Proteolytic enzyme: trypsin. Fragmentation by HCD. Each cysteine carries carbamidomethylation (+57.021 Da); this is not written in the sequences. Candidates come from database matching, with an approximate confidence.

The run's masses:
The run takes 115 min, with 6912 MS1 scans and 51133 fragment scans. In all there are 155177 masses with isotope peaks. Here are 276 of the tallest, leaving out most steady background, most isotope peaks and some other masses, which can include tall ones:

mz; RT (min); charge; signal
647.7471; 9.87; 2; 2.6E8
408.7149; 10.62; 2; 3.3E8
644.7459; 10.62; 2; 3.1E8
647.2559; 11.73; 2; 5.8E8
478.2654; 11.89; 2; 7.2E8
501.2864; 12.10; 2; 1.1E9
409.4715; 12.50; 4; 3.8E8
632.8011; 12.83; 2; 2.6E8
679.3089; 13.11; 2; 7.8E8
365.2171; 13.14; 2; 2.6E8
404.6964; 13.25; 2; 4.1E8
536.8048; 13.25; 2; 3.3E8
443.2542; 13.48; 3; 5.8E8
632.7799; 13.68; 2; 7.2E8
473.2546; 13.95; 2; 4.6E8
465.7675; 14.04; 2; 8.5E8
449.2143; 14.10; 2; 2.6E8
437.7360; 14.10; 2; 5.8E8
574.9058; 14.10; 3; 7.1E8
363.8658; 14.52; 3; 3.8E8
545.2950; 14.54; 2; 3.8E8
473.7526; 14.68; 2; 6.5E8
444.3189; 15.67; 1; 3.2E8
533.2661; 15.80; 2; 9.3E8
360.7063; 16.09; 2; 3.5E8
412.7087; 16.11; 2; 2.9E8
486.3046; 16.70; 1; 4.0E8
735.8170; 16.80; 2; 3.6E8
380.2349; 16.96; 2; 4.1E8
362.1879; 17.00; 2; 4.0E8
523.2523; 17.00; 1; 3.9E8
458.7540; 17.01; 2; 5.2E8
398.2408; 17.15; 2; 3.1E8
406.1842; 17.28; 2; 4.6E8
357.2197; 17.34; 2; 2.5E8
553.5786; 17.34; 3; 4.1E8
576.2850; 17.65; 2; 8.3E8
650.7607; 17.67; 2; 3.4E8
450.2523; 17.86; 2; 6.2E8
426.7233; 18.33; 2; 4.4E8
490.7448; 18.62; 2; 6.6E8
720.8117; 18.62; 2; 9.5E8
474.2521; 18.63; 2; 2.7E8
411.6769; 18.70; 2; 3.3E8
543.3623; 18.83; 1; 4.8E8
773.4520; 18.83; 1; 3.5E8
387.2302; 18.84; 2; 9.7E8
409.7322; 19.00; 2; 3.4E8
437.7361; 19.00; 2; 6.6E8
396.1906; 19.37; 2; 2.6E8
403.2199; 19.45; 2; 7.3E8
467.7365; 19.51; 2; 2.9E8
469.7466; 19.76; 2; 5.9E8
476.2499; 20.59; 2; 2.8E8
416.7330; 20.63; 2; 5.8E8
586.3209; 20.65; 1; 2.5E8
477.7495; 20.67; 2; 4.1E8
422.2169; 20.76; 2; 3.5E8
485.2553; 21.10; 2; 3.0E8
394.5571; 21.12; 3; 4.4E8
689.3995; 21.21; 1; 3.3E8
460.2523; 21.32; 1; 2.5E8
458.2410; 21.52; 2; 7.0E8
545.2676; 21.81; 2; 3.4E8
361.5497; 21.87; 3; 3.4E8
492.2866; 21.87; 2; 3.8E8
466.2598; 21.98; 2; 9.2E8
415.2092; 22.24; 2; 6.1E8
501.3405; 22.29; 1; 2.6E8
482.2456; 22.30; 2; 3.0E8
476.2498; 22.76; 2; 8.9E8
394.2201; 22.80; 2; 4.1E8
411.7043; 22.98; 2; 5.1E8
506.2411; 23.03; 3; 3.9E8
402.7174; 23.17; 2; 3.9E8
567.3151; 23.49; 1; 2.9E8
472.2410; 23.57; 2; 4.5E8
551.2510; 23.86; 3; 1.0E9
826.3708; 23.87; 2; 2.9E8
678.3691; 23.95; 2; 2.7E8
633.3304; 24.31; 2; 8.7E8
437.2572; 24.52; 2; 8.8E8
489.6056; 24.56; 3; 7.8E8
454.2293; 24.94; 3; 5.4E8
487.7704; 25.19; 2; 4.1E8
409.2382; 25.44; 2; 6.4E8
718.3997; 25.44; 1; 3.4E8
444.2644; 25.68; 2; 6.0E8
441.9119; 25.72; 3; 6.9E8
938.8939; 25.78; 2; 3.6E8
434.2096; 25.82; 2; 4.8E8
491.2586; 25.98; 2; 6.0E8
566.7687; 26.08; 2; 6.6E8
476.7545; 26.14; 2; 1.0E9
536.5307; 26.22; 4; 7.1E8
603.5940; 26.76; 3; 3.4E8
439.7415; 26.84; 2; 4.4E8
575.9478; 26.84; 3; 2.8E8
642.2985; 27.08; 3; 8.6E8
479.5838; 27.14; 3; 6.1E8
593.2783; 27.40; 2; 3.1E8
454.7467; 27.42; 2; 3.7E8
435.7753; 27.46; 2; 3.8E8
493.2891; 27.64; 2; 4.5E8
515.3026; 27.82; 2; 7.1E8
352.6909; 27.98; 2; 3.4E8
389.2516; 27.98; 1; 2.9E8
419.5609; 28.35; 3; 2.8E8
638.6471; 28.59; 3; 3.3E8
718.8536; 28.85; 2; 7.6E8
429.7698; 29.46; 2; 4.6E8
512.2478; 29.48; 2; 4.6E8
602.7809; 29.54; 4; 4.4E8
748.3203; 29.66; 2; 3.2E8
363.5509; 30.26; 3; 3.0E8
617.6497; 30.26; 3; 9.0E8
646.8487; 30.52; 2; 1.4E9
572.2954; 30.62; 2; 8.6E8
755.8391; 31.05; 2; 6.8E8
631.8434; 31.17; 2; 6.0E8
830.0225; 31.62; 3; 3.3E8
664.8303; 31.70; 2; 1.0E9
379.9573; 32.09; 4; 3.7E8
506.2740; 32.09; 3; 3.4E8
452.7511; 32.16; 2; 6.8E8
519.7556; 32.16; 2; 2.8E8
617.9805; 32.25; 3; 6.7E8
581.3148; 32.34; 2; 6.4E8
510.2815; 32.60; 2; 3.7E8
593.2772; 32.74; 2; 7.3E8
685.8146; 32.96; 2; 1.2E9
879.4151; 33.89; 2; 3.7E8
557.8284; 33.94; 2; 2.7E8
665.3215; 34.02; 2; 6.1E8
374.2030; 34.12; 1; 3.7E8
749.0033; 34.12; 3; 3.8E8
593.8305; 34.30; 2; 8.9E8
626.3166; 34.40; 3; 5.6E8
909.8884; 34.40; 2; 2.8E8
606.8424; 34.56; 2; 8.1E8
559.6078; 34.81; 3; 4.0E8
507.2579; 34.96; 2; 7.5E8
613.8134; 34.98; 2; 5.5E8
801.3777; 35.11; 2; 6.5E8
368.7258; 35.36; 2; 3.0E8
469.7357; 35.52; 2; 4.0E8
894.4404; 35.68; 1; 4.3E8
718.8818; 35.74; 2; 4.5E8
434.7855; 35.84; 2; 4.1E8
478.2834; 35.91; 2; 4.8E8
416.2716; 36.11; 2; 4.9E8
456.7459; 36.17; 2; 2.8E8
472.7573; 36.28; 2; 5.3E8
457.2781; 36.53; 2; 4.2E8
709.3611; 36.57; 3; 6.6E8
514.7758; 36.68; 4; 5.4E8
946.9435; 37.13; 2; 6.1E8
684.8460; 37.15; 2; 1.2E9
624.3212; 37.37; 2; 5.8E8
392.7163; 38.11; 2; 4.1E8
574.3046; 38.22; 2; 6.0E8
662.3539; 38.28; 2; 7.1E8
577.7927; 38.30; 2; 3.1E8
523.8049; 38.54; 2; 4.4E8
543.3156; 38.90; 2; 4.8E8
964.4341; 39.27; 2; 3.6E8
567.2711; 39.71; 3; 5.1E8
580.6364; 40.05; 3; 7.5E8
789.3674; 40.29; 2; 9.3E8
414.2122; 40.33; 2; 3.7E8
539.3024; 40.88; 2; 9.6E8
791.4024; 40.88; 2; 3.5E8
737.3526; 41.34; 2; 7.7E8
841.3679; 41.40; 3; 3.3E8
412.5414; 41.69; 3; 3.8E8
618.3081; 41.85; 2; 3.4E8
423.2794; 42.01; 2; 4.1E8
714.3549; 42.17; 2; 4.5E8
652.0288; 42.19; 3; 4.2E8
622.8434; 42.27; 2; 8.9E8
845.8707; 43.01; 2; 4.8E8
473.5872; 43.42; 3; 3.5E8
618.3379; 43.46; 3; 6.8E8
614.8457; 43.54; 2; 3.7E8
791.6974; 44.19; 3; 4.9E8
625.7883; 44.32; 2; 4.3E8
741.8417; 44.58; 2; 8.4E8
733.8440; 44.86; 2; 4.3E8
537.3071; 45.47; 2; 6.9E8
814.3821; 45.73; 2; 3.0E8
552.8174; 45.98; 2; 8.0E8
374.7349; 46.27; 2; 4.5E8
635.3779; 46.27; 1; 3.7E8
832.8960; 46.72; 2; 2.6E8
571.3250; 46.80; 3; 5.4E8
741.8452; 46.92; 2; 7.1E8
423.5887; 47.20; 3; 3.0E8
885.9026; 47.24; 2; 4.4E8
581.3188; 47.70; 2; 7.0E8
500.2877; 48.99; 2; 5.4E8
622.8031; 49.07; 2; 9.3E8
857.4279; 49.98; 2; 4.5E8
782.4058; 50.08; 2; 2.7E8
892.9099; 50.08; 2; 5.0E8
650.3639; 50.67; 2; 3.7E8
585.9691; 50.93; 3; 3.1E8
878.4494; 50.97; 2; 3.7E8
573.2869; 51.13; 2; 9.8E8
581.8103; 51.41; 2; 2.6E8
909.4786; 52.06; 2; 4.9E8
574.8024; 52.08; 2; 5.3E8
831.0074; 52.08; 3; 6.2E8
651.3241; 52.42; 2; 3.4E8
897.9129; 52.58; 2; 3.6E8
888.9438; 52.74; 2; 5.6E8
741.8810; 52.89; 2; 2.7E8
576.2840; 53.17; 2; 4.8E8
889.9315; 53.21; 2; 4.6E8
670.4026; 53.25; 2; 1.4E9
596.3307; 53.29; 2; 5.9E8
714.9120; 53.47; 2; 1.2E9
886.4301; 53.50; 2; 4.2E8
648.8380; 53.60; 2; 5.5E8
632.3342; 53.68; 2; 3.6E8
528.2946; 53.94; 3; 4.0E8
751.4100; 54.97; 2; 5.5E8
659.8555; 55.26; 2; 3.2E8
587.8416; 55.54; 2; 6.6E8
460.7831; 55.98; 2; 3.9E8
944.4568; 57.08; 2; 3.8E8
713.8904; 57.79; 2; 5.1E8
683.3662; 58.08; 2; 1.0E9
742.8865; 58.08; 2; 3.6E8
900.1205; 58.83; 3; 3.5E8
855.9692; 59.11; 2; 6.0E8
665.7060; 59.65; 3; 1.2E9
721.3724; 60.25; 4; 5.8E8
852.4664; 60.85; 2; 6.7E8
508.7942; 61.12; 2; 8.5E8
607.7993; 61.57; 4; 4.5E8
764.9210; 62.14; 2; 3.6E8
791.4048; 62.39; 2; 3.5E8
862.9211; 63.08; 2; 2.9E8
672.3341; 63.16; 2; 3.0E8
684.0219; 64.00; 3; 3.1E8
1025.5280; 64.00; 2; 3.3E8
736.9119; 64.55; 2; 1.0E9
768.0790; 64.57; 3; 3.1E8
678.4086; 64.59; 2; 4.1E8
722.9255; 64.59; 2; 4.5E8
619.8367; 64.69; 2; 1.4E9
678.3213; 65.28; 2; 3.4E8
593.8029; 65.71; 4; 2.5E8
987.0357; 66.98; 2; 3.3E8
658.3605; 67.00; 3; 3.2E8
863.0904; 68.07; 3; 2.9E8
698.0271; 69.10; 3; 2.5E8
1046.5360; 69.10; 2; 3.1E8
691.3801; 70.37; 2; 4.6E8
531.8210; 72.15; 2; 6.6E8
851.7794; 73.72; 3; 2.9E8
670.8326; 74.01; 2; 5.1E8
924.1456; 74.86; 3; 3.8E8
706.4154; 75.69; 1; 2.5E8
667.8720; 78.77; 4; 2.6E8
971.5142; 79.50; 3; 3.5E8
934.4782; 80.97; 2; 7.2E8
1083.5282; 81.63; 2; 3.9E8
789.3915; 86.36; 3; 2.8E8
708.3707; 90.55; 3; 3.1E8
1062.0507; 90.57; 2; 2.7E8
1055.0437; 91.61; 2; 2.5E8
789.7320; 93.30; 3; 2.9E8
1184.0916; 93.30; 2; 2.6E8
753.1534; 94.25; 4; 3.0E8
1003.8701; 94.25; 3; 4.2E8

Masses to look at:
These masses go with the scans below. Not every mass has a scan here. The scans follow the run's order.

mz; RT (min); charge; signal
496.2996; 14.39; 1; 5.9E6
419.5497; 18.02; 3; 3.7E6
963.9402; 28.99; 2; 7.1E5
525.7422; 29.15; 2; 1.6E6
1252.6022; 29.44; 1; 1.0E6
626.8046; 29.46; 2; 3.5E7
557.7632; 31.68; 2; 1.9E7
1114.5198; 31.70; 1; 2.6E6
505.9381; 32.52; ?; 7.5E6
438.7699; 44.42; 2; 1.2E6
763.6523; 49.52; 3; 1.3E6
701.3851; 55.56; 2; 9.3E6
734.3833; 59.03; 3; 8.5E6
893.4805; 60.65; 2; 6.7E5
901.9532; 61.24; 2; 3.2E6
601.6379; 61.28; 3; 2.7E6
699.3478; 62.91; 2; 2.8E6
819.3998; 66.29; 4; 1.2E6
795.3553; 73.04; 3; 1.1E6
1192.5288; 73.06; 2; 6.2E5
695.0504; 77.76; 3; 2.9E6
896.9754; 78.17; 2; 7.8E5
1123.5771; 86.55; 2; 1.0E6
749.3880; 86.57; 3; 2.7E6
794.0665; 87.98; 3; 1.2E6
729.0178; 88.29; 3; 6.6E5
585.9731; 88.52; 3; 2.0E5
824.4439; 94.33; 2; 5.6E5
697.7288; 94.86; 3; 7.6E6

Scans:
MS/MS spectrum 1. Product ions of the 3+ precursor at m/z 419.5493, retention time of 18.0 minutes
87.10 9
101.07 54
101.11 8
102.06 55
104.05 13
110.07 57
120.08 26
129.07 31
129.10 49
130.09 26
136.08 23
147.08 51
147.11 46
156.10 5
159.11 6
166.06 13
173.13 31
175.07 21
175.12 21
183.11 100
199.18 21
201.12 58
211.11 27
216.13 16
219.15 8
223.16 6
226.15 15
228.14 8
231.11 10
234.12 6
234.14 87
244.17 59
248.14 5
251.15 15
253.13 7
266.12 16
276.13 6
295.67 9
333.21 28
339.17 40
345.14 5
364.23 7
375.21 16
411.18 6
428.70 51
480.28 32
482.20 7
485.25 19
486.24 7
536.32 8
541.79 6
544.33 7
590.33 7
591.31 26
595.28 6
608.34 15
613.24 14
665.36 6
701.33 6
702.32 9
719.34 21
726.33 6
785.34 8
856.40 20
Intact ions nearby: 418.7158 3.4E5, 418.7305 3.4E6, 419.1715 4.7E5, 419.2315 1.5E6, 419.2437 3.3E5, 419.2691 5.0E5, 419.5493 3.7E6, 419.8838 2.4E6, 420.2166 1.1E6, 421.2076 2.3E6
Interpreted peaks:
147.11	y(1) +K
244.17	y(2) +P
375.21	y(3) +M
719.34	y(6) +QSE
856.40	y(7) +H
428.70	y(7)^2
485.25	y(8)^2 +I
541.79	y(9)^2 +I
175.07	b(2) +SS
129.10	y(1)-H2O
130.09	y(1)-NH3
226.15	y(2)-H2O
486.24	y(4)-H2O
701.33	y(6)-H2O
702.32	y(6)-NH3
147.08	a(2)
345.14	int(QSE)
364.23	int(IIH)
482.20	int(HQSE)
101.07	imm(Q)
101.11	imm(K)
102.06	imm(E)
104.05	imm(M)
110.07	imm(H)
Interpretation: SSIIHQSEMPK
Estimated confidence: 99%

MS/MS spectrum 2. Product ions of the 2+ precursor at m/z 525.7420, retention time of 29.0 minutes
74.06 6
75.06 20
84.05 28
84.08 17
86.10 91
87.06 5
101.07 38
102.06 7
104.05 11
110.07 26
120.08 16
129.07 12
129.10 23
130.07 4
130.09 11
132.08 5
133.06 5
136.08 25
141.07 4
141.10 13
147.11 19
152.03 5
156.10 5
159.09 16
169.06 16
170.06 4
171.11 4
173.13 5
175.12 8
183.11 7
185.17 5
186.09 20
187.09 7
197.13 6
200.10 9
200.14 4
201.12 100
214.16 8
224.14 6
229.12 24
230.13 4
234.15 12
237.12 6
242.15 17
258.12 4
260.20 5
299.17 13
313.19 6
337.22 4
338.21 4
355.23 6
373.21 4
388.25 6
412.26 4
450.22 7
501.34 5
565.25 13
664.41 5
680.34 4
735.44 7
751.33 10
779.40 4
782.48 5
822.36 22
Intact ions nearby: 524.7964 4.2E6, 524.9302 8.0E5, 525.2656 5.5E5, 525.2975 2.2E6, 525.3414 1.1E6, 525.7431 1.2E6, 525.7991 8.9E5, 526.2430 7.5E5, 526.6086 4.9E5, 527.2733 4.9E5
Interpreted peaks:
147.11	y(1) +K
234.15	y(2) +S
450.22	y(4) +SE
565.25	y(5) +D
751.33	y(6) +W
822.36	y(7) +A
229.12	b(2) +DI
129.10	y(1)-H2O
130.09	y(1)-NH3
201.12	a(2)
84.05	imm(E-H2O)
84.08	imm(K-NH3)
86.10	imm(L/I)
102.06	imm(E)
159.09	imm(W)
Interpretation: DIAWDSESK
Estimated confidence: 99%

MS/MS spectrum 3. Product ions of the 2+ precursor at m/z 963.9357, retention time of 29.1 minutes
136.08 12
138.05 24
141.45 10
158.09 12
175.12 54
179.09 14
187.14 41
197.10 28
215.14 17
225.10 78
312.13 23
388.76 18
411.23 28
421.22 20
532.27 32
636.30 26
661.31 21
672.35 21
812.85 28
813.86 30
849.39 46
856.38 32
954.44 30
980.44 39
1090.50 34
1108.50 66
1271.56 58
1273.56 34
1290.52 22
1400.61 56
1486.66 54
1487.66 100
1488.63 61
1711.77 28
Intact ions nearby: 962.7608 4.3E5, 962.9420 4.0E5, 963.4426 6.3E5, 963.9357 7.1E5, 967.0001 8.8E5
Interpreted peaks: none
Interpretation: no confident match
Some peaks fit a peptide that may have been co-isolated: TISHSQYQMSTEEIDR (2+), giving y(1) 175.12, b(2) 215.14, y(4) 532.27, y(8) 980.44, y(9) 1108.50, y(10) 1271.56, y(12) 1486.66

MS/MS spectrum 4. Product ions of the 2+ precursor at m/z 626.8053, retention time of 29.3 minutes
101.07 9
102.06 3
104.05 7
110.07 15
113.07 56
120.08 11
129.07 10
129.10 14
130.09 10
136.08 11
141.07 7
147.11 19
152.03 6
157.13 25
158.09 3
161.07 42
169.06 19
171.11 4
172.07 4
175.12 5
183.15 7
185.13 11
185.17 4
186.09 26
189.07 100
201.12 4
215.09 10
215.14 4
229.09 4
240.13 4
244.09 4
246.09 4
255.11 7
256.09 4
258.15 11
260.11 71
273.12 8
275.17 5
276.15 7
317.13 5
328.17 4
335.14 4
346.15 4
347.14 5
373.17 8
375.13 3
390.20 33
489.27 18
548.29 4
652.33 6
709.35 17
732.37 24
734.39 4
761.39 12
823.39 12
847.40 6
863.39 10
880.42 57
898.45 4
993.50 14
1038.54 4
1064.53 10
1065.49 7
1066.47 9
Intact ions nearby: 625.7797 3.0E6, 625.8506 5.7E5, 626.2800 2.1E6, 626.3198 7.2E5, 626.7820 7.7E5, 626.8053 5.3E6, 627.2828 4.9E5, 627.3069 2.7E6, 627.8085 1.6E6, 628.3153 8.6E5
Interpreted peaks:
147.11	y(1) +K
276.15	y(2) +E
390.20	y(3) +N
489.27	y(4) +V
652.33	y(5) +Y
709.35	y(6) +G
823.39	y(7) +N
880.42	y(8) +G
993.50	y(9) +L
1064.53	y(10) +A
189.07	b(2) +GM
260.11	b(3) +A
129.10	y(1)-H2O
130.09	y(1)-NH3
258.15	y(2)-H2O
373.17	y(3)-NH3
161.07	a(2)
157.13	int(AL-CO)
171.11	int(LG)
172.07	int(GN)
185.13	int(AL)
229.09	int(GNG)
244.09	int(NE)
335.14	int(NGY)
102.06	imm(E)
104.05	imm(M)
136.08	imm(Y)
Interpretation: GMALGNGYVNEK
Estimated confidence: 99%
Likely interfering peptide: GQSMDPSSWQK (2+), giving b(2) 186.09, b(3) 273.12, y(2) 275.17, y(4) 548.29, y(6) 732.37, y(7) 847.40

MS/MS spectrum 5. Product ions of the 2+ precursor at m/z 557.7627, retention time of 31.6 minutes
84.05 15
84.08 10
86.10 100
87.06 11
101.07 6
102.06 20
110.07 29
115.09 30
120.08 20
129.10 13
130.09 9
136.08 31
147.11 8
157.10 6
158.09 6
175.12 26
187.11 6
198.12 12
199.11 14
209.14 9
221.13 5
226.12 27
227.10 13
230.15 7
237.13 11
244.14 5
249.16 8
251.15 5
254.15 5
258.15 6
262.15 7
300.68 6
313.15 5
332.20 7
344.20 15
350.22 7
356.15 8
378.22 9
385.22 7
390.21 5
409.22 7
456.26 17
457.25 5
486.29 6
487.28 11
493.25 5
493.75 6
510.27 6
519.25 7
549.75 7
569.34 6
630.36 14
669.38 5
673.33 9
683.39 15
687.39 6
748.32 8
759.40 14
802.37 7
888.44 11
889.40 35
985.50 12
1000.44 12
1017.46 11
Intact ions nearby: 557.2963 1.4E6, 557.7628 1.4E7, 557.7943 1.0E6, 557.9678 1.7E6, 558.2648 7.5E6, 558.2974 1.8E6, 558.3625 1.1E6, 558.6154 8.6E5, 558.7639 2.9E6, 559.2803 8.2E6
Interpreted peaks:
175.12	y(1) +R
262.15	y(2) +S
409.22	y(3) +F
510.27	y(4) +T
673.33	y(5) +Y
802.37	y(6) +E
889.40	y(7) +S
1017.46	y(8) +Q
226.12	b(2) +PQ
313.15	b(3) +S
158.09	y(1)-NH3
244.14	y(2)-H2O
1000.44	y(8)-NH3
198.12	a(2)
84.05	imm(E-H2O)
101.07	imm(Q)
102.06	imm(E)
120.08	imm(F)
136.08	imm(Y)
Interpretation: PQSEYTFSR
Estimated confidence: 99%

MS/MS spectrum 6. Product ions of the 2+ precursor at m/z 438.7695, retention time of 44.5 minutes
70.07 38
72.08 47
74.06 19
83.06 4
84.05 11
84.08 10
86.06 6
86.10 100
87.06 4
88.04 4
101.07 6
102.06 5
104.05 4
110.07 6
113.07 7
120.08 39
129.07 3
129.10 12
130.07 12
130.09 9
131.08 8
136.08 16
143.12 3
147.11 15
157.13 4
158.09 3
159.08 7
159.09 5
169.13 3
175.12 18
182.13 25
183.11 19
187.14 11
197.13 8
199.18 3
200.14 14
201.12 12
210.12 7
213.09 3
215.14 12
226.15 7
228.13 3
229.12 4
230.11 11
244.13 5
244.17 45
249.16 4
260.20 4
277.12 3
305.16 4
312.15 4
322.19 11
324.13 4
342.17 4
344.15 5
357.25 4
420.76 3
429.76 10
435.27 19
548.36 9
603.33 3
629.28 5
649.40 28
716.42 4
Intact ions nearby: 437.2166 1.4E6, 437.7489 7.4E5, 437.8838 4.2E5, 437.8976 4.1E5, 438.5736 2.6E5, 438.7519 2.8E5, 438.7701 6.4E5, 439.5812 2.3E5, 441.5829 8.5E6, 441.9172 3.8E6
Interpreted peaks:
175.12	y(1) +R
322.19	y(2) +F
435.27	y(3) +L
548.36	y(4) +L
649.40	y(5) +T
228.13	b(2) +QV
158.09	y(1)-NH3
305.16	y(2)-NH3
210.12	b(2)-H2O
312.15	b(3)-NH3
101.07	a(1)
200.14	a(2)
429.76	p-H2O^2
183.11	int(VT-H2O)
187.14	int(TL-CO)
197.13	int(TL-H2O)
201.12	int(VT)
215.14	int(TL)
72.08	imm(V)
74.06	imm(T)
84.05	imm(Q-NH3)
86.10	imm(L/I)
120.08	imm(F)
Interpretation: QVTLLFR
Estimated confidence: 99%

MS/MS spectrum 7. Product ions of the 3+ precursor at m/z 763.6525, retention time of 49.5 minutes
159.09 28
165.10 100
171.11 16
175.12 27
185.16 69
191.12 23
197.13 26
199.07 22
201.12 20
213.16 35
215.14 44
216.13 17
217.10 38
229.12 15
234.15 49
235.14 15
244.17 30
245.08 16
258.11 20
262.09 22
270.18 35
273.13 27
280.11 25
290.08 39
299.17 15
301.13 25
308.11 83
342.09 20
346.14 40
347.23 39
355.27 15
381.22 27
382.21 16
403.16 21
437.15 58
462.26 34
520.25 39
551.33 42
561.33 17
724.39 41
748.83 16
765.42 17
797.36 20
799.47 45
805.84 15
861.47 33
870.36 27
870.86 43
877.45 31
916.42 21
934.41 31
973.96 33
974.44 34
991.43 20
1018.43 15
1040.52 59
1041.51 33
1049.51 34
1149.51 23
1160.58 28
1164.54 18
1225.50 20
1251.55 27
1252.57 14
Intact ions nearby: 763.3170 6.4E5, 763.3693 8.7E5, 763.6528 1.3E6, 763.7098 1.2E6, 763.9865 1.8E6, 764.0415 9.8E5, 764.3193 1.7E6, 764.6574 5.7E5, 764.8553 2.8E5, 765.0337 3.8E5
Interpreted peaks:
234.15	y(2) +SK
347.23	y(3) +L
462.26	y(4) +D
561.33	y(5) +V
724.39	y(6) +Y
1049.51	y(9) +GMH
1164.54	y(10) +D
805.84	y(14)^2
870.36	y(15)^2 +E
991.43	y(17)^2 +EI
308.11	b(2) +FC
437.15	b(3) +E
216.13	y(2)-H2O
280.11	a(2)
403.16	int(CEI)
870.86	y(15)^2 13C
Interpretation: FCEIEDDESDGMHYVDLSK
Estimated confidence: 99%
Likely interfering peptide: VIGIQEYDCAVYNPDGIHPK (3+), giving b(2) 213.16, y(2) 244.17, b(3) 270.18, y(3) 381.22, y(5) 551.33, y(8) 877.45, y(9) 1040.52

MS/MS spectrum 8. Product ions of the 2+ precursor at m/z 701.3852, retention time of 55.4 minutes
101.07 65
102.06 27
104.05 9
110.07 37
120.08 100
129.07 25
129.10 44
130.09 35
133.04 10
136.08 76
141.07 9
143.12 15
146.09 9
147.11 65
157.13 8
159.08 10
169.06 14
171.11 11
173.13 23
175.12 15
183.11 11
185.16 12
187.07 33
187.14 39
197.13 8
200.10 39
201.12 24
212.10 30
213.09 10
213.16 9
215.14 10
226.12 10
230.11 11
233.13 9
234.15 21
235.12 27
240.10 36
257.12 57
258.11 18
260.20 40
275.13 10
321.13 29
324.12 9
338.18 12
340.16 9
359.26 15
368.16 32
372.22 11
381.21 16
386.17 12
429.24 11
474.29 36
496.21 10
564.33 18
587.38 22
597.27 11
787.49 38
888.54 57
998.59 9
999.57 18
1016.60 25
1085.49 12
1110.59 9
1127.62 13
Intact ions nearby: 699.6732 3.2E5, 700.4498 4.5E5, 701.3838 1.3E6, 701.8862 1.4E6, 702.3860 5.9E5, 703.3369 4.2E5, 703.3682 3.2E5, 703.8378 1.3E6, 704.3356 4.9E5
Interpreted peaks:
147.11	y(1) +K
260.20	y(2) +L
359.26	y(3) +V
474.29	y(4) +D
587.38	y(5) +L
787.49	y(7) +SL
888.54	y(8) +T
1016.60	y(9) +Q
187.07	b(2) +EG
258.11	b(3) +A
386.17	b(4) +Q
129.10	y(1)-H2O
130.09	y(1)-NH3
998.59	y(9)-H2O
999.57	y(9)-NH3
1127.62	y(10)-NH3
564.33	y(10)-NH3^2
169.06	b(2)-H2O
240.10	b(3)-H2O
368.16	b(4)-H2O
496.21	b(5)-H2O
597.27	b(6)-H2O
102.06	a(1)
159.08	a(2)
230.11	a(3)
129.07	int(GA)
173.13	int(SL-CO)
183.11	int(SL-H2O)
185.16	int(VL-CO)
200.10	int(AQ)
201.12	int(SL)
213.16	int(VL)
257.12	int(QQ)
429.24	int(SLLD)
101.07	imm(Q)
Interpretation: EGAQQTSLLDVLK
Estimated confidence: 99%

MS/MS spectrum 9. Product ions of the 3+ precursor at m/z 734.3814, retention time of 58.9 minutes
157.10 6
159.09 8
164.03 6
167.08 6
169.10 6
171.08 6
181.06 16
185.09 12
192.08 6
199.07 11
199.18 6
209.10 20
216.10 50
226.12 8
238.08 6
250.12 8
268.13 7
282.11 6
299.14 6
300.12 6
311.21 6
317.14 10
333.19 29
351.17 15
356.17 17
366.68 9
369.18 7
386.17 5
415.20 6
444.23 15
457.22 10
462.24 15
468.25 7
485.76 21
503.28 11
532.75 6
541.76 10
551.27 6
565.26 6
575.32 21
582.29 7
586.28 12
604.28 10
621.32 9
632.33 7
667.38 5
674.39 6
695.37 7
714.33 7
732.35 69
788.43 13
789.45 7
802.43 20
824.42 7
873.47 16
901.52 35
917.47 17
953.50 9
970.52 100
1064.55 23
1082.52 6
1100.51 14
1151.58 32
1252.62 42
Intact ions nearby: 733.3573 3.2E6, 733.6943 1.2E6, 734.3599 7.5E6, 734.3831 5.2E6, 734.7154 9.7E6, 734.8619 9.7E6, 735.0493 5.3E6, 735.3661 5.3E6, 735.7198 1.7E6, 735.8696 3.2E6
Interpreted peaks:
503.28	y(4)
632.33	y(5) +E
802.43	y(7) +GL
873.47	y(8) +A
970.52	y(9) +P
485.76	y(9)^2
209.10	b(2) +AH
356.17	b(3) +F
457.22	b(4) +T
732.35	b(6) +FQ
366.68	b(6)^2
415.20	b(7)^2 +P
953.50	y(9)-NH3
586.28	b(5)-H2O
714.33	b(6)-H2O
1100.51	b(10)-H2O
226.12	int(PAG)
582.29	int(PAGLEN)
Interpretation: AHFTFQPSTTLPAGLENLEK
Estimated confidence: 99%

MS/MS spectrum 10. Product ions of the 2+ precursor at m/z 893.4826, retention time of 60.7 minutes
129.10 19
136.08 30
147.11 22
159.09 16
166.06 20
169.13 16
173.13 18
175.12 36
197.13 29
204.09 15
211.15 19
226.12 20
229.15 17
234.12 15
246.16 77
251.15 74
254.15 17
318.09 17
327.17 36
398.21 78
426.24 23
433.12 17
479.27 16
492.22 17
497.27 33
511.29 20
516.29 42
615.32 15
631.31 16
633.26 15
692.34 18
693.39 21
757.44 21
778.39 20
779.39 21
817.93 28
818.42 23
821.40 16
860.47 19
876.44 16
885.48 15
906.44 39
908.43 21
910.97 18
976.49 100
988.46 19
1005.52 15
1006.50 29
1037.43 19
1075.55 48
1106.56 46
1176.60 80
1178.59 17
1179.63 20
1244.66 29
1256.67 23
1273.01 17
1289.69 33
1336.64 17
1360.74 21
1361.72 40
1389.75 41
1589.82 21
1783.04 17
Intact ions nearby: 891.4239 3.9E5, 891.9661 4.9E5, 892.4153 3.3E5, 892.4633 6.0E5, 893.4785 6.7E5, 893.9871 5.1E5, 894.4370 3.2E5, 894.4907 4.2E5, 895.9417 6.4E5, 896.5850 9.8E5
Interpreted peaks:
175.12	y(1) +R
246.16	y(2) +A
492.22	y(4) +MD
692.34	y(6) +TV
976.49	y(9) +GVQ
1075.55	y(10) +V
1176.60	y(11) +T
1289.69	y(12) +L
1360.74	y(13) +A
1589.82	y(15) +TQ
197.13	b(2) +VP
426.24	b(4) +TQ
497.27	b(5) +A
479.27	b(5)-H2O
693.39	b(7)-H2O
169.13	a(2)
327.17	int(PTQ)
511.29	int(PTQAL)
Interpretation: VPTQALTVGVQTVMDAR
Estimated confidence: 99%

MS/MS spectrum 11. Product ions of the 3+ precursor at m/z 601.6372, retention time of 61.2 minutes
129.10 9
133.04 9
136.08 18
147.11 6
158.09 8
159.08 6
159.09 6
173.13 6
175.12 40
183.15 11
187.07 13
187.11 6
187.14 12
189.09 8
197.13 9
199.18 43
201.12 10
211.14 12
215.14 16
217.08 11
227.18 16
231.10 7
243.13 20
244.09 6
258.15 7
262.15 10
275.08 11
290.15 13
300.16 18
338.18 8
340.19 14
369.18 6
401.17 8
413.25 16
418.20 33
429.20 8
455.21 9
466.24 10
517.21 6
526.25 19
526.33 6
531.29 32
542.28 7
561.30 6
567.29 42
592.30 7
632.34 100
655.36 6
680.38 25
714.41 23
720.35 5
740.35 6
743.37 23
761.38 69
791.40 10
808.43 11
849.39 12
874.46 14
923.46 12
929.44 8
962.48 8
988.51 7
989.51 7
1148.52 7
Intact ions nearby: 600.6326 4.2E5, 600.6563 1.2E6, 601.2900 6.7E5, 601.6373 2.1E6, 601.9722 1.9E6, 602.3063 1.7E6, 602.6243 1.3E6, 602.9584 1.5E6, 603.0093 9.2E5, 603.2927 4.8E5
Interpreted peaks:
175.12	y(1) +R
290.15	y(2) +D
418.20	y(3) +Q
531.29	y(4) +L
632.34	y(5) +T
761.38	y(6) +E
874.46	y(7) +L
988.51	y(8) +N
227.18	b(2) +LI
526.33	b(5) +GEL
655.36	b(6) +E
929.44	b(8) +CN
158.09	y(1)-NH3
401.17	y(3)-NH3
743.37	y(6)-H2O
199.18	a(2)
159.08	int(GE-CO)
187.07	int(GE)
187.14	int(TL-CO)
197.13	int(TL-H2O)
215.14	int(TL)
231.10	int(ET)
243.13	int(EL)
244.09	int(QD)
275.08	int(CN)
300.16	int(IGE)
429.20	int(GELE)
517.21	int(LECN)
133.04	imm(C(cam))
989.51	y(8) 13C
Interpretation: LIGELECNLETLQDR
Estimated confidence: 99%
Likely interfering peptide: EEPLEADVDQLTQYR (3+), giving y(2) 338.18, y(3) 466.24, y(4) 567.29, y(5) 680.38, y(6) 808.43, y(7) 923.46

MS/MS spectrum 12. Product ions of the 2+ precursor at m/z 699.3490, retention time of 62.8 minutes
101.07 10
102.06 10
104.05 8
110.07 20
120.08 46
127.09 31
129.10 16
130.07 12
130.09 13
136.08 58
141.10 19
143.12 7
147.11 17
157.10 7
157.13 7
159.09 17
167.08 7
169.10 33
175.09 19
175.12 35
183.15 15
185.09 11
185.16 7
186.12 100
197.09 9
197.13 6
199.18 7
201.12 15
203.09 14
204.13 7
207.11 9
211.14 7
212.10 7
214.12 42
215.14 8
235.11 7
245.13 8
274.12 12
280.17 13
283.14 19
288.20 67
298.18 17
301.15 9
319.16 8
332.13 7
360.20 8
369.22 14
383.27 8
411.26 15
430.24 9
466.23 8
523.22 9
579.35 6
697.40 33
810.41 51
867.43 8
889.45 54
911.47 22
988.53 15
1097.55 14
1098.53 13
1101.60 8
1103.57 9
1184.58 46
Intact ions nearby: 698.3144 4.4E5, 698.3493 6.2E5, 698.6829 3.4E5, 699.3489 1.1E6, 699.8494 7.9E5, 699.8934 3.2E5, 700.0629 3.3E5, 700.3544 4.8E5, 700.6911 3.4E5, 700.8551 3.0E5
Interpreted peaks:
175.12	y(1) +R
288.20	y(2) +I
810.41	y(6)
911.47	y(7) +T
1097.55	y(8) +W
1184.58	y(9) +S
214.12	b(2) +NV
301.15	b(3) +S
197.09	b(2)-NH3
283.14	b(3)-H2O
186.12	a(2)
245.13	int(PF)
274.12	int(SW)
523.22	int(PFYD)
120.08	imm(F)
136.08	imm(Y)
159.09	imm(W)
Interpretation: NVSWTPFYDIR
Estimated confidence: 99%

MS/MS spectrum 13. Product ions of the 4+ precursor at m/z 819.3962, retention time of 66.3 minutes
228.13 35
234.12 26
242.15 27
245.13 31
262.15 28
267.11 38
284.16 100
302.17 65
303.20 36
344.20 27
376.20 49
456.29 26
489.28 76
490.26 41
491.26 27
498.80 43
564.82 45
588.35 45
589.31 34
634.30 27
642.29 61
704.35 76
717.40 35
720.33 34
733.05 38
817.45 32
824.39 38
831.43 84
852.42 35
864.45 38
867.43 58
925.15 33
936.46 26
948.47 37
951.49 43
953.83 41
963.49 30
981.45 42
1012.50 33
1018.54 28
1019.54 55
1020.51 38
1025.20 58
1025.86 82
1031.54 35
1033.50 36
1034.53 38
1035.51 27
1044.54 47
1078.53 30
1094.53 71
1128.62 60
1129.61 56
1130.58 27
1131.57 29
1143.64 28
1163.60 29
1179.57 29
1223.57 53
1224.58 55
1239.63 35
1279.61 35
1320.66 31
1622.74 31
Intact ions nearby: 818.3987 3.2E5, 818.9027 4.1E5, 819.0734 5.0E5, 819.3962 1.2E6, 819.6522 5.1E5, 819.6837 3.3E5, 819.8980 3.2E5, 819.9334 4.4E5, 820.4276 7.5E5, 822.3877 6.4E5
Interpreted peaks:
376.20	y(3) +SNR
489.28	y(4) +I
588.35	y(5) +V
717.40	y(6) +E
831.43	y(7) +N
1044.54	y(9) +NV
642.29	b(5)
852.42	b(7) +PL
951.49	b(8) +V
1034.53	b(9)-H2O
Interpretation: LDEHFPLVTWQTGSGTQSNMNVNEVISNR with an M+1 precursor
Estimated confidence: 65%
Other possibilities: LDEHFPLVTWQTGSGTQSN[Deamidated]MNVNEVISNR, 10%; LDEHFPLVTWQTGSGTQ[Deamidated]SNMNVNEVISNR, 5%; anything else, 20%

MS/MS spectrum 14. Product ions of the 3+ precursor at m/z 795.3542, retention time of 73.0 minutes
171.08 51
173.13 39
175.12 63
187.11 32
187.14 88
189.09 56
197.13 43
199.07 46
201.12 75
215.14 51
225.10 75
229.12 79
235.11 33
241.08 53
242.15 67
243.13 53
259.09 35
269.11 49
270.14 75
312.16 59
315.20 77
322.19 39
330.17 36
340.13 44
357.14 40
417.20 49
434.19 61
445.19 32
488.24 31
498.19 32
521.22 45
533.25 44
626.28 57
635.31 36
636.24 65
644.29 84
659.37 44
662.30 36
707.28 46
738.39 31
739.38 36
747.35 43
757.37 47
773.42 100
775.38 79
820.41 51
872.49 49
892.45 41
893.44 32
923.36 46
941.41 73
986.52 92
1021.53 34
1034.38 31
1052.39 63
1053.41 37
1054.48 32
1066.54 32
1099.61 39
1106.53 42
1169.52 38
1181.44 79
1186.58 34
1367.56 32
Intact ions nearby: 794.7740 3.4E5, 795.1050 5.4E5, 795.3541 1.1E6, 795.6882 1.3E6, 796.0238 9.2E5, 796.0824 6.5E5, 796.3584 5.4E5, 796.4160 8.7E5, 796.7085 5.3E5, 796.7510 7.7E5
Interpreted peaks:
434.19	y(3) +HMF
521.22	y(4) +S
636.24	y(5) +D
707.28	y(6) +A
923.36	y(8) +ES
1052.39	y(9) +E
1181.44	y(10) +E
189.09	b(2) +ST
417.20	b(4) +VE
662.30	b(7) +SSA
775.38	b(8) +I
1034.38	y(9)-H2O
171.08	b(2)-H2O
270.14	b(3)-H2O
644.29	b(7)-H2O
757.37	b(8)-H2O
312.16	int(TVE-H2O)
330.17	int(TVE)
340.13	int(DSH)
445.19	int(ESVE)
Interpretation: STVESSAILESVEEESADSHMF
Estimated confidence: 99%

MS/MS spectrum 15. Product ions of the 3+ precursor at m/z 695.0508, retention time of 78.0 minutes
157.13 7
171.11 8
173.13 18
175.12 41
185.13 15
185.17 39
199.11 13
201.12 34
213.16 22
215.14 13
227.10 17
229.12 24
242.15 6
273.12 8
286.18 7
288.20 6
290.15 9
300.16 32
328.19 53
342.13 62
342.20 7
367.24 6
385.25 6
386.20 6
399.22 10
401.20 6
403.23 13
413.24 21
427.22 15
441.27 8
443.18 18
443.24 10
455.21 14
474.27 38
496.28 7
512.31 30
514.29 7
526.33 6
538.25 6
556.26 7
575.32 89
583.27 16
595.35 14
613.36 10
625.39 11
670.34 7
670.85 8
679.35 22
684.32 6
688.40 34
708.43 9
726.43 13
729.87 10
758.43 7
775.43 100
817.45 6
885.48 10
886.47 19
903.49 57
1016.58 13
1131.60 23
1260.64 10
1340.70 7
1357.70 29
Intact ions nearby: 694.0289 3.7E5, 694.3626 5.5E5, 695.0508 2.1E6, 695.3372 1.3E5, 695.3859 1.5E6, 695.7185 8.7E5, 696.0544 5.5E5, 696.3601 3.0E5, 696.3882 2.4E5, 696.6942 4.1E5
Interpreted peaks:
175.12	y(1) +R
290.15	y(2) +D
403.23	y(3) +L
474.27	y(4) +A
575.32	y(5) +T
688.40	y(6) +L
775.43	y(7) +S
903.49	y(8) +Q
1016.58	y(9) +I
1131.60	y(10) +D
1260.64	y(11) +E
1357.70	y(12) +P
679.35	y(12)^2
729.87	y(13)^2 +T
213.16	b(2) +VI
328.19	b(3) +D
441.27	b(4) +I
512.31	b(5) +A
625.39	b(6) +L
726.43	b(7) +T
273.12	y(2)-NH3
386.20	y(3)-NH3
885.48	y(8)-H2O
886.47	y(8)-NH3
443.24	y(8)-H2O^2
670.85	y(12)-NH3^2
708.43	b(7)-H2O
185.17	a(2)
157.13	int(IA-CO)
171.11	int(TP-CO)
173.13	int(SL-CO)
185.13	int(IA)
199.11	int(TP)
201.12	int(SL)
215.14	int(LT)
227.10	int(PE)
229.12	int(ID)
242.15	int(IQ)
286.18	int(ALT)
300.16	int(DIA)
342.13	int(PED)
342.20	int(IDI)
401.20	int(TALD)
413.24	int(IDIA)
443.18	int(TPED)
455.21	int(PEDI)
583.27	int(PEDIQ)
Interpretation: VIDIALTPEDIQSLTALDR
Estimated confidence: 99%

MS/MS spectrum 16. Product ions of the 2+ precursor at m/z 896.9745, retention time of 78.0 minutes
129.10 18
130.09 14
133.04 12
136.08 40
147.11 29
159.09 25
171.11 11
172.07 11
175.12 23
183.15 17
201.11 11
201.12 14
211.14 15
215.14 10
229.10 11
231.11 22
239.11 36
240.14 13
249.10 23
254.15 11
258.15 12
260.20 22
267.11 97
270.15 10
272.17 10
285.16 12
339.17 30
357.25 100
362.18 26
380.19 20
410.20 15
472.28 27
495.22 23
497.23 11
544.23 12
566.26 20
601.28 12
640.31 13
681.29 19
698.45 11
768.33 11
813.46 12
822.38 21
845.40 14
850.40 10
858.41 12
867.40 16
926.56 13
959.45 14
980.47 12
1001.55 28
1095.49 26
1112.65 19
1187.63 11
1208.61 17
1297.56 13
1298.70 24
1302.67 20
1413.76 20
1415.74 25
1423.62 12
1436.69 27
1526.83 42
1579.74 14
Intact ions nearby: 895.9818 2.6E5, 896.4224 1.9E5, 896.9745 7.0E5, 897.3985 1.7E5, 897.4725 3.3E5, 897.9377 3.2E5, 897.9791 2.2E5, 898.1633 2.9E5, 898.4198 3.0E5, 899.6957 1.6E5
Interpreted peaks:
147.11	y(1) +K
260.20	y(2) +L
357.25	y(3) +P
472.28	y(4) +D
698.45	y(6) +LI
926.56	y(8) +ID
1112.65	y(10) +SV
1298.70	y(12) +AD
1413.76	y(13) +D
1526.83	y(14) +I
267.11	b(2) +HE
380.19	b(3) +I
495.22	b(4) +D
566.26	b(5) +A
681.29	b(6) +D
768.33	b(7) +S
867.40	b(8) +V
980.47	b(9) +I
1095.49	b(10) +D
1436.69	b(13) +LID
129.10	y(1)-H2O
130.09	y(1)-NH3
249.10	b(2)-H2O
362.18	b(3)-H2O
239.11	a(2)
183.15	int(PL-CO)
211.14	int(PL)
Interpretation: HEIDADSVIDLIDPLK
Estimated confidence: 99%

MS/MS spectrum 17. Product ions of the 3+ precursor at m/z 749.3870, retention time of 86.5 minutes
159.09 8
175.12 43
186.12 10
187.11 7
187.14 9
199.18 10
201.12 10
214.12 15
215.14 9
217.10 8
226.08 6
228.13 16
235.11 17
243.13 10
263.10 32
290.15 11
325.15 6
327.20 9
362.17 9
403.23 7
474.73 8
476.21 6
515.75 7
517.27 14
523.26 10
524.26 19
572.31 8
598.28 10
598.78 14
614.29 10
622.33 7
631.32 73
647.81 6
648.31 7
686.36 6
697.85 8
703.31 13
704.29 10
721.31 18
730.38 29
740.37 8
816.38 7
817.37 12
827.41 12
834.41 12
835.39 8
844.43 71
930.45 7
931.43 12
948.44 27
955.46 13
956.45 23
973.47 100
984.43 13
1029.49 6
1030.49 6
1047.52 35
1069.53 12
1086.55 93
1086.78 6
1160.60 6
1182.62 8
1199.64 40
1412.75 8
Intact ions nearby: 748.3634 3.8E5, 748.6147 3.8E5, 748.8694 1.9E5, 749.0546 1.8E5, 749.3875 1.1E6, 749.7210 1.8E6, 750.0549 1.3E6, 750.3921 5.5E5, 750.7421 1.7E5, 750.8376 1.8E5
Interpreted peaks:
175.12	y(1) +R
290.15	y(2) +D
403.23	y(3) +L
517.27	y(4) +N
631.32	y(5) +N
730.38	y(6) +V
844.43	y(7) +N
973.47	y(8) +E
1086.55	y(9) +I
1199.64	y(10) +L
1412.75	y(12) +NV
263.10	b(2) +FD
362.17	b(3) +V
476.21	b(4) +N
721.31	b(7) +SSA
834.41	b(8) +I
948.44	b(9) +N
1047.52	b(10) +V
1160.60	b(11) +L
614.29	y(5)-NH3
827.41	y(7)-NH3
955.46	y(8)-H2O
1069.53	y(9)-NH3
1182.62	y(10)-NH3
703.31	b(7)-H2O
704.29	b(7)-NH3
817.37	b(8)-NH3
1029.49	b(10)-H2O
1030.49	b(10)-NH3
235.11	a(2)
186.12	int(VN-CO)
214.12	int(VN)
215.14	int(IE-CO)
228.13	int(IN)
243.13	int(IE)
327.20	int(INV)
Interpretation: FDVNSSAINVLIENVNNLDR
Estimated confidence: 99%

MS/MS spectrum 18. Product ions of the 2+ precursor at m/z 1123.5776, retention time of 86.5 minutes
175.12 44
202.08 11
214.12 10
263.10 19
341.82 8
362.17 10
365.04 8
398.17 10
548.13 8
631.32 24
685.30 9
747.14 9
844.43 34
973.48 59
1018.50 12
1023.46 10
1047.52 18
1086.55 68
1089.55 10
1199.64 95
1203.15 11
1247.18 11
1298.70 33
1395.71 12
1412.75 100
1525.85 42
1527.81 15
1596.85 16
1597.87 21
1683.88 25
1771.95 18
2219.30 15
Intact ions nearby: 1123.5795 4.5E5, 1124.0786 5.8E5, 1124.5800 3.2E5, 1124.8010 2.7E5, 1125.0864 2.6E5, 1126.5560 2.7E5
Same neutral mass as scan 17, in a different charge state and at about the same time. Recurring here: scan 17's b(10), y(1), y(5), y(7), y(8), y(9), y(10) and y(12).
Interpreted peaks:
175.12	y(1) +R
631.32	y(5)
844.43	y(7) +NV
973.48	y(8) +E
1086.55	y(9) +I
1199.64	y(10) +L
1298.70	y(11) +V
1412.75	y(12) +N
1525.85	y(13) +I
1596.85	y(14) +A
1683.88	y(15) +S
263.10	b(2) +FD
362.17	b(3) +V
1047.52	b(10)
1395.71	y(12)-NH3
202.08	int(NS)
214.12	int(VN)
Interpretation: FDVNSSAINVLIENVNNLDR
Estimated confidence: 99%

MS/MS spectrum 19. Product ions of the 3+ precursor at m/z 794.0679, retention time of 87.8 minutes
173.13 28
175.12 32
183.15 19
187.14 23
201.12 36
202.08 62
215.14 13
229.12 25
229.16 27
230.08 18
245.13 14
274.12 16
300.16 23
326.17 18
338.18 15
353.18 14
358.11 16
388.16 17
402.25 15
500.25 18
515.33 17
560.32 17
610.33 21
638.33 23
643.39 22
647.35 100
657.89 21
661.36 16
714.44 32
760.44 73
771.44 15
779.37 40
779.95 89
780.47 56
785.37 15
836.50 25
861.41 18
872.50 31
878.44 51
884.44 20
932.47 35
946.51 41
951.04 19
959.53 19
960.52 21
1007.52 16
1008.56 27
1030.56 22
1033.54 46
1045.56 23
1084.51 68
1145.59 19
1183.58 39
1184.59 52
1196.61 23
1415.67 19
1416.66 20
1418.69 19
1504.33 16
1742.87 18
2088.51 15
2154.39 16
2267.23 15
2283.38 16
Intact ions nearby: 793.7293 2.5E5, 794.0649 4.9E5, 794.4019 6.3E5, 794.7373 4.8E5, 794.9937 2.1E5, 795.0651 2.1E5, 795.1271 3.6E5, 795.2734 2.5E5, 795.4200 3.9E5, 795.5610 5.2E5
Interpreted peaks:
560.32	y(4)
647.35	y(5) +S
760.44	y(6) +I
946.51	y(7) +W
1033.54	y(8) +S
1196.61	y(9) +Y
202.08	b(2) +SN
638.33	b(6)
1084.51	b(10)
1183.58	b(11) +V
1415.67	b(13)-H2O
1416.66	b(13)-NH3
610.33	a(6)
338.18	int(SIH)
388.16	int(SNW)
1184.59	b(11) 13C
Interpretation: SNVSIHPYGEVYSWISNWLK with an M+1 precursor
Estimated confidence: 90%

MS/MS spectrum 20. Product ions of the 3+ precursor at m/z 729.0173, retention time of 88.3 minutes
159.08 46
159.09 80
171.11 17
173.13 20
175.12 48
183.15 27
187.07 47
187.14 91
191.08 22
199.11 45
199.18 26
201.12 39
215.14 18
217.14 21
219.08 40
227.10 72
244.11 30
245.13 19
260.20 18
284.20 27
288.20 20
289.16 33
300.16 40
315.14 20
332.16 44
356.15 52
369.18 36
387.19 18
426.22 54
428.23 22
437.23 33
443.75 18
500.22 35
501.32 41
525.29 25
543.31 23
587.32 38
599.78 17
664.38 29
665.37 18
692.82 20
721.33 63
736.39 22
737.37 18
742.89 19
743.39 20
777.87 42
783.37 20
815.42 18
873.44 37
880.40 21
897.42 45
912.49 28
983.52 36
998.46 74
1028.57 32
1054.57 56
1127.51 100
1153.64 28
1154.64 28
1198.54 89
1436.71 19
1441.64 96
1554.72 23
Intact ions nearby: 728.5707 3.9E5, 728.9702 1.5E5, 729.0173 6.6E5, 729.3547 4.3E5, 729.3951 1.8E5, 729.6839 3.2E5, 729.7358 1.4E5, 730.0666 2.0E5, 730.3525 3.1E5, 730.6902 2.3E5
Interpreted peaks:
175.12	y(1) +R
289.16	y(2) +N
426.22	y(3) +H
525.29	y(4) +V
783.37	y(6) +EE
897.42	y(7) +N
998.46	y(8) +T
1127.51	y(9) +E
1198.54	y(10) +A
599.78	y(10)^2
692.82	y(11)^2 +W
1441.64	y(12) +G
721.33	y(12)^2
1554.72	y(13) +I
777.87	y(13)^2
187.07	b(2) +DA
300.16	b(3) +I
387.19	b(4) +S
880.40	y(7)-NH3
369.18	b(4)-H2O
500.22	b(5)-H2O
159.08	a(2)
171.11	int(IG)
173.13	int(IS-CO)
191.08	int(SM-CO)
201.12	int(IS)
217.14	int(MI-CO)
219.08	int(SM)
244.11	int(GW)
245.13	int(MI)
284.20	int(IIG)
315.14	int(GWA)
332.16	int(ISM)
428.23	int(IGWA)
159.09	imm(W)
Interpretation: DAISMIIGWAETNEEVHNR
Estimated confidence: 99%

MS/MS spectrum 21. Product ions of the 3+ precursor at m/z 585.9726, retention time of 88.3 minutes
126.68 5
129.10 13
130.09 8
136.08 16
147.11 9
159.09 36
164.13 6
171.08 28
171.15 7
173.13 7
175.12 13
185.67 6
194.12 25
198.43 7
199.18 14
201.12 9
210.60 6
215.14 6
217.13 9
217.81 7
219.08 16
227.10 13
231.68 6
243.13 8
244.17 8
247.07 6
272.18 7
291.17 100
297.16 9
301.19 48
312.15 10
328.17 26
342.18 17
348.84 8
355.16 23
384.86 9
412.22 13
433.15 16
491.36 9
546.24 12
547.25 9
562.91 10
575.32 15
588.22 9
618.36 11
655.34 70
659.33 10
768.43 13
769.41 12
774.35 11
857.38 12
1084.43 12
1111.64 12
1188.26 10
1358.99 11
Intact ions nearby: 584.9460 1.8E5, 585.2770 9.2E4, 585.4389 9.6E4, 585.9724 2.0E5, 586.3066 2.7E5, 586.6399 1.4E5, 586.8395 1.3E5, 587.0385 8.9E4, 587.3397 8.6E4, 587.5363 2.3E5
Interpreted peaks:
147.11	y(1) +K
301.19	y(3) +PG
655.34	y(6) +PEQ
328.17	y(6)^2
768.43	y(7) +L
247.07	b(2) +DM
433.15	b(3) +W
546.24	b(4) +L
659.33	b(5) +L
774.35	b(6) +D
129.10	y(1)-H2O
130.09	y(1)-NH3
412.22	y(4)-NH3
219.08	a(2)
355.16	int(PEQ)
159.09	imm(W)
Interpretation: DMWLLDTILPEQPGK
Estimated confidence: 99%

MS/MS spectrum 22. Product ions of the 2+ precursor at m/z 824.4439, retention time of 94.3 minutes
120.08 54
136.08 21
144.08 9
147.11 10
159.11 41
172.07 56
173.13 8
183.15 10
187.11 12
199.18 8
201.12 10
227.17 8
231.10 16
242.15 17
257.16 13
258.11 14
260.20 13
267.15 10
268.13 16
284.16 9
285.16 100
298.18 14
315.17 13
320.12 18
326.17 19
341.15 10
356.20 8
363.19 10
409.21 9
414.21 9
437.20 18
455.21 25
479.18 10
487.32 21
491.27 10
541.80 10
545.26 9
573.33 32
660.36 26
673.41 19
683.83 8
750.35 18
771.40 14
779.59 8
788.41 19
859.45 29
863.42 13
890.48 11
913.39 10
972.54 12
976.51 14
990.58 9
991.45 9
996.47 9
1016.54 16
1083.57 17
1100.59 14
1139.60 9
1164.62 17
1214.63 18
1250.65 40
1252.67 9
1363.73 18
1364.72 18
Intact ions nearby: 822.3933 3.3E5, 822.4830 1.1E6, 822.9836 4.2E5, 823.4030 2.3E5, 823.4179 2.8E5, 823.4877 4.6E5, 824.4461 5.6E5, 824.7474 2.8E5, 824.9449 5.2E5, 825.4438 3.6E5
Interpreted peaks:
147.11	y(1) +K
260.20	y(2) +L
487.32	y(4) +NL
673.41	y(5) +W
1016.54	y(8) +DEV
1250.65	y(10) +SF
1363.73	y(11) +L
172.07	b(2) +NG
285.16	b(3) +L
267.15	b(3)-H2O
268.13	b(3)-NH3
144.08	a(2)
257.16	a(3)
414.21	int(WNL)
479.18	int(SFDE)
120.08	imm(F)
Interpretation: NGLLSFDEVWNLLK
Estimated confidence: 99%

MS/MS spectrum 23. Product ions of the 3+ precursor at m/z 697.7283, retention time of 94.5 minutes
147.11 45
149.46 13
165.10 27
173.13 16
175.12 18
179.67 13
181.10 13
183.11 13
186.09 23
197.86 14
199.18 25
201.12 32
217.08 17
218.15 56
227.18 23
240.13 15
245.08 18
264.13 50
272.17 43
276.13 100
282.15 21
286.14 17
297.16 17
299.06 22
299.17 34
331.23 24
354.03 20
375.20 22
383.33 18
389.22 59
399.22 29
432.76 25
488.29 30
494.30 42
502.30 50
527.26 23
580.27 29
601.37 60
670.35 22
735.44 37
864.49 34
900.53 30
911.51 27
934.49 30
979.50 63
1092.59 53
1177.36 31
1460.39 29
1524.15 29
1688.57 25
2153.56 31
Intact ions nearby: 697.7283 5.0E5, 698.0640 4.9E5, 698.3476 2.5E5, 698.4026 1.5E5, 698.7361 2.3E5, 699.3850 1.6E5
Interpreted peaks:
147.11	y(1) +K
218.15	y(2) +A
331.23	y(3) +I
494.30	y(4) +Y
735.44	y(6) +LQ
864.49	y(7) +E
979.50	y(8) +D
1092.59	y(9) +L
276.13	b(2) +FQ
389.22	b(3) +I
502.30	b(4) +L
601.37	b(5) +V
900.53	b(8) +PTT
201.12	y(2)-NH3
199.18	int(IL-CO)
217.08	int(DE-CO)
227.18	int(IL)
245.08	int(DE)
399.22	int(VPTT)
Interpretation: FQILVPTTVLDELQYIAK
Estimated confidence: 99%

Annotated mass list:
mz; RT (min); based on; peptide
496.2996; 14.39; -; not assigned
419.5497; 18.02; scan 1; SSIIHQSEMPK
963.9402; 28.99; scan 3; not assigned
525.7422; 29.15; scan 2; DIAWDSESK
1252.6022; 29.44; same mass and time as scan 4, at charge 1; GMALGNGYVNEK
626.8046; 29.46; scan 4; GMALGNGYVNEK
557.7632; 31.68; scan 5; PQSEYTFSR
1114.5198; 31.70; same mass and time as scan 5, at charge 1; PQSEYTFSR
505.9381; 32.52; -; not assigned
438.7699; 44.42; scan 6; QVTLLFR
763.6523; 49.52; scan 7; FCEIEDDESDGMHYVDLSK
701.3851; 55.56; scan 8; EGAQQTSLLDVLK
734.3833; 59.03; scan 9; AHFTFQPSTTLPAGLENLEK
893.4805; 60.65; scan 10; VPTQALTVGVQTVMDAR
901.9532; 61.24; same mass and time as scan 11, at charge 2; LIGELECNLETLQDR
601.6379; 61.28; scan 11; LIGELECNLETLQDR
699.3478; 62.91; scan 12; NVSWTPFYDIR
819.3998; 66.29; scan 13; LDEHFPLVTWQTGSGTQSNMNVNEVISNR with an M+1 precursor (uncertain)
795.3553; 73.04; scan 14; STVESSAILESVEEESADSHMF
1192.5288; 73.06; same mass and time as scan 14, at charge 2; STVESSAILESVEEESADSHMF
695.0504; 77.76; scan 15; VIDIALTPEDIQSLTALDR
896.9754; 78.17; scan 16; HEIDADSVIDLIDPLK
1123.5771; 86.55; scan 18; FDVNSSAINVLIENVNNLDR
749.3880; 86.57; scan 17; FDVNSSAINVLIENVNNLDR
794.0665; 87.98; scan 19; SNVSIHPYGEVYSWISNWLK with an M+1 precursor
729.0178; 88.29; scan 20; DAISMIIGWAETNEEVHNR
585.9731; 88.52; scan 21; DMWLLDTILPEQPGK
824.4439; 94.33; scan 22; NGLLSFDEVWNLLK
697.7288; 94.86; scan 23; FQILVPTTVLDELQYIAK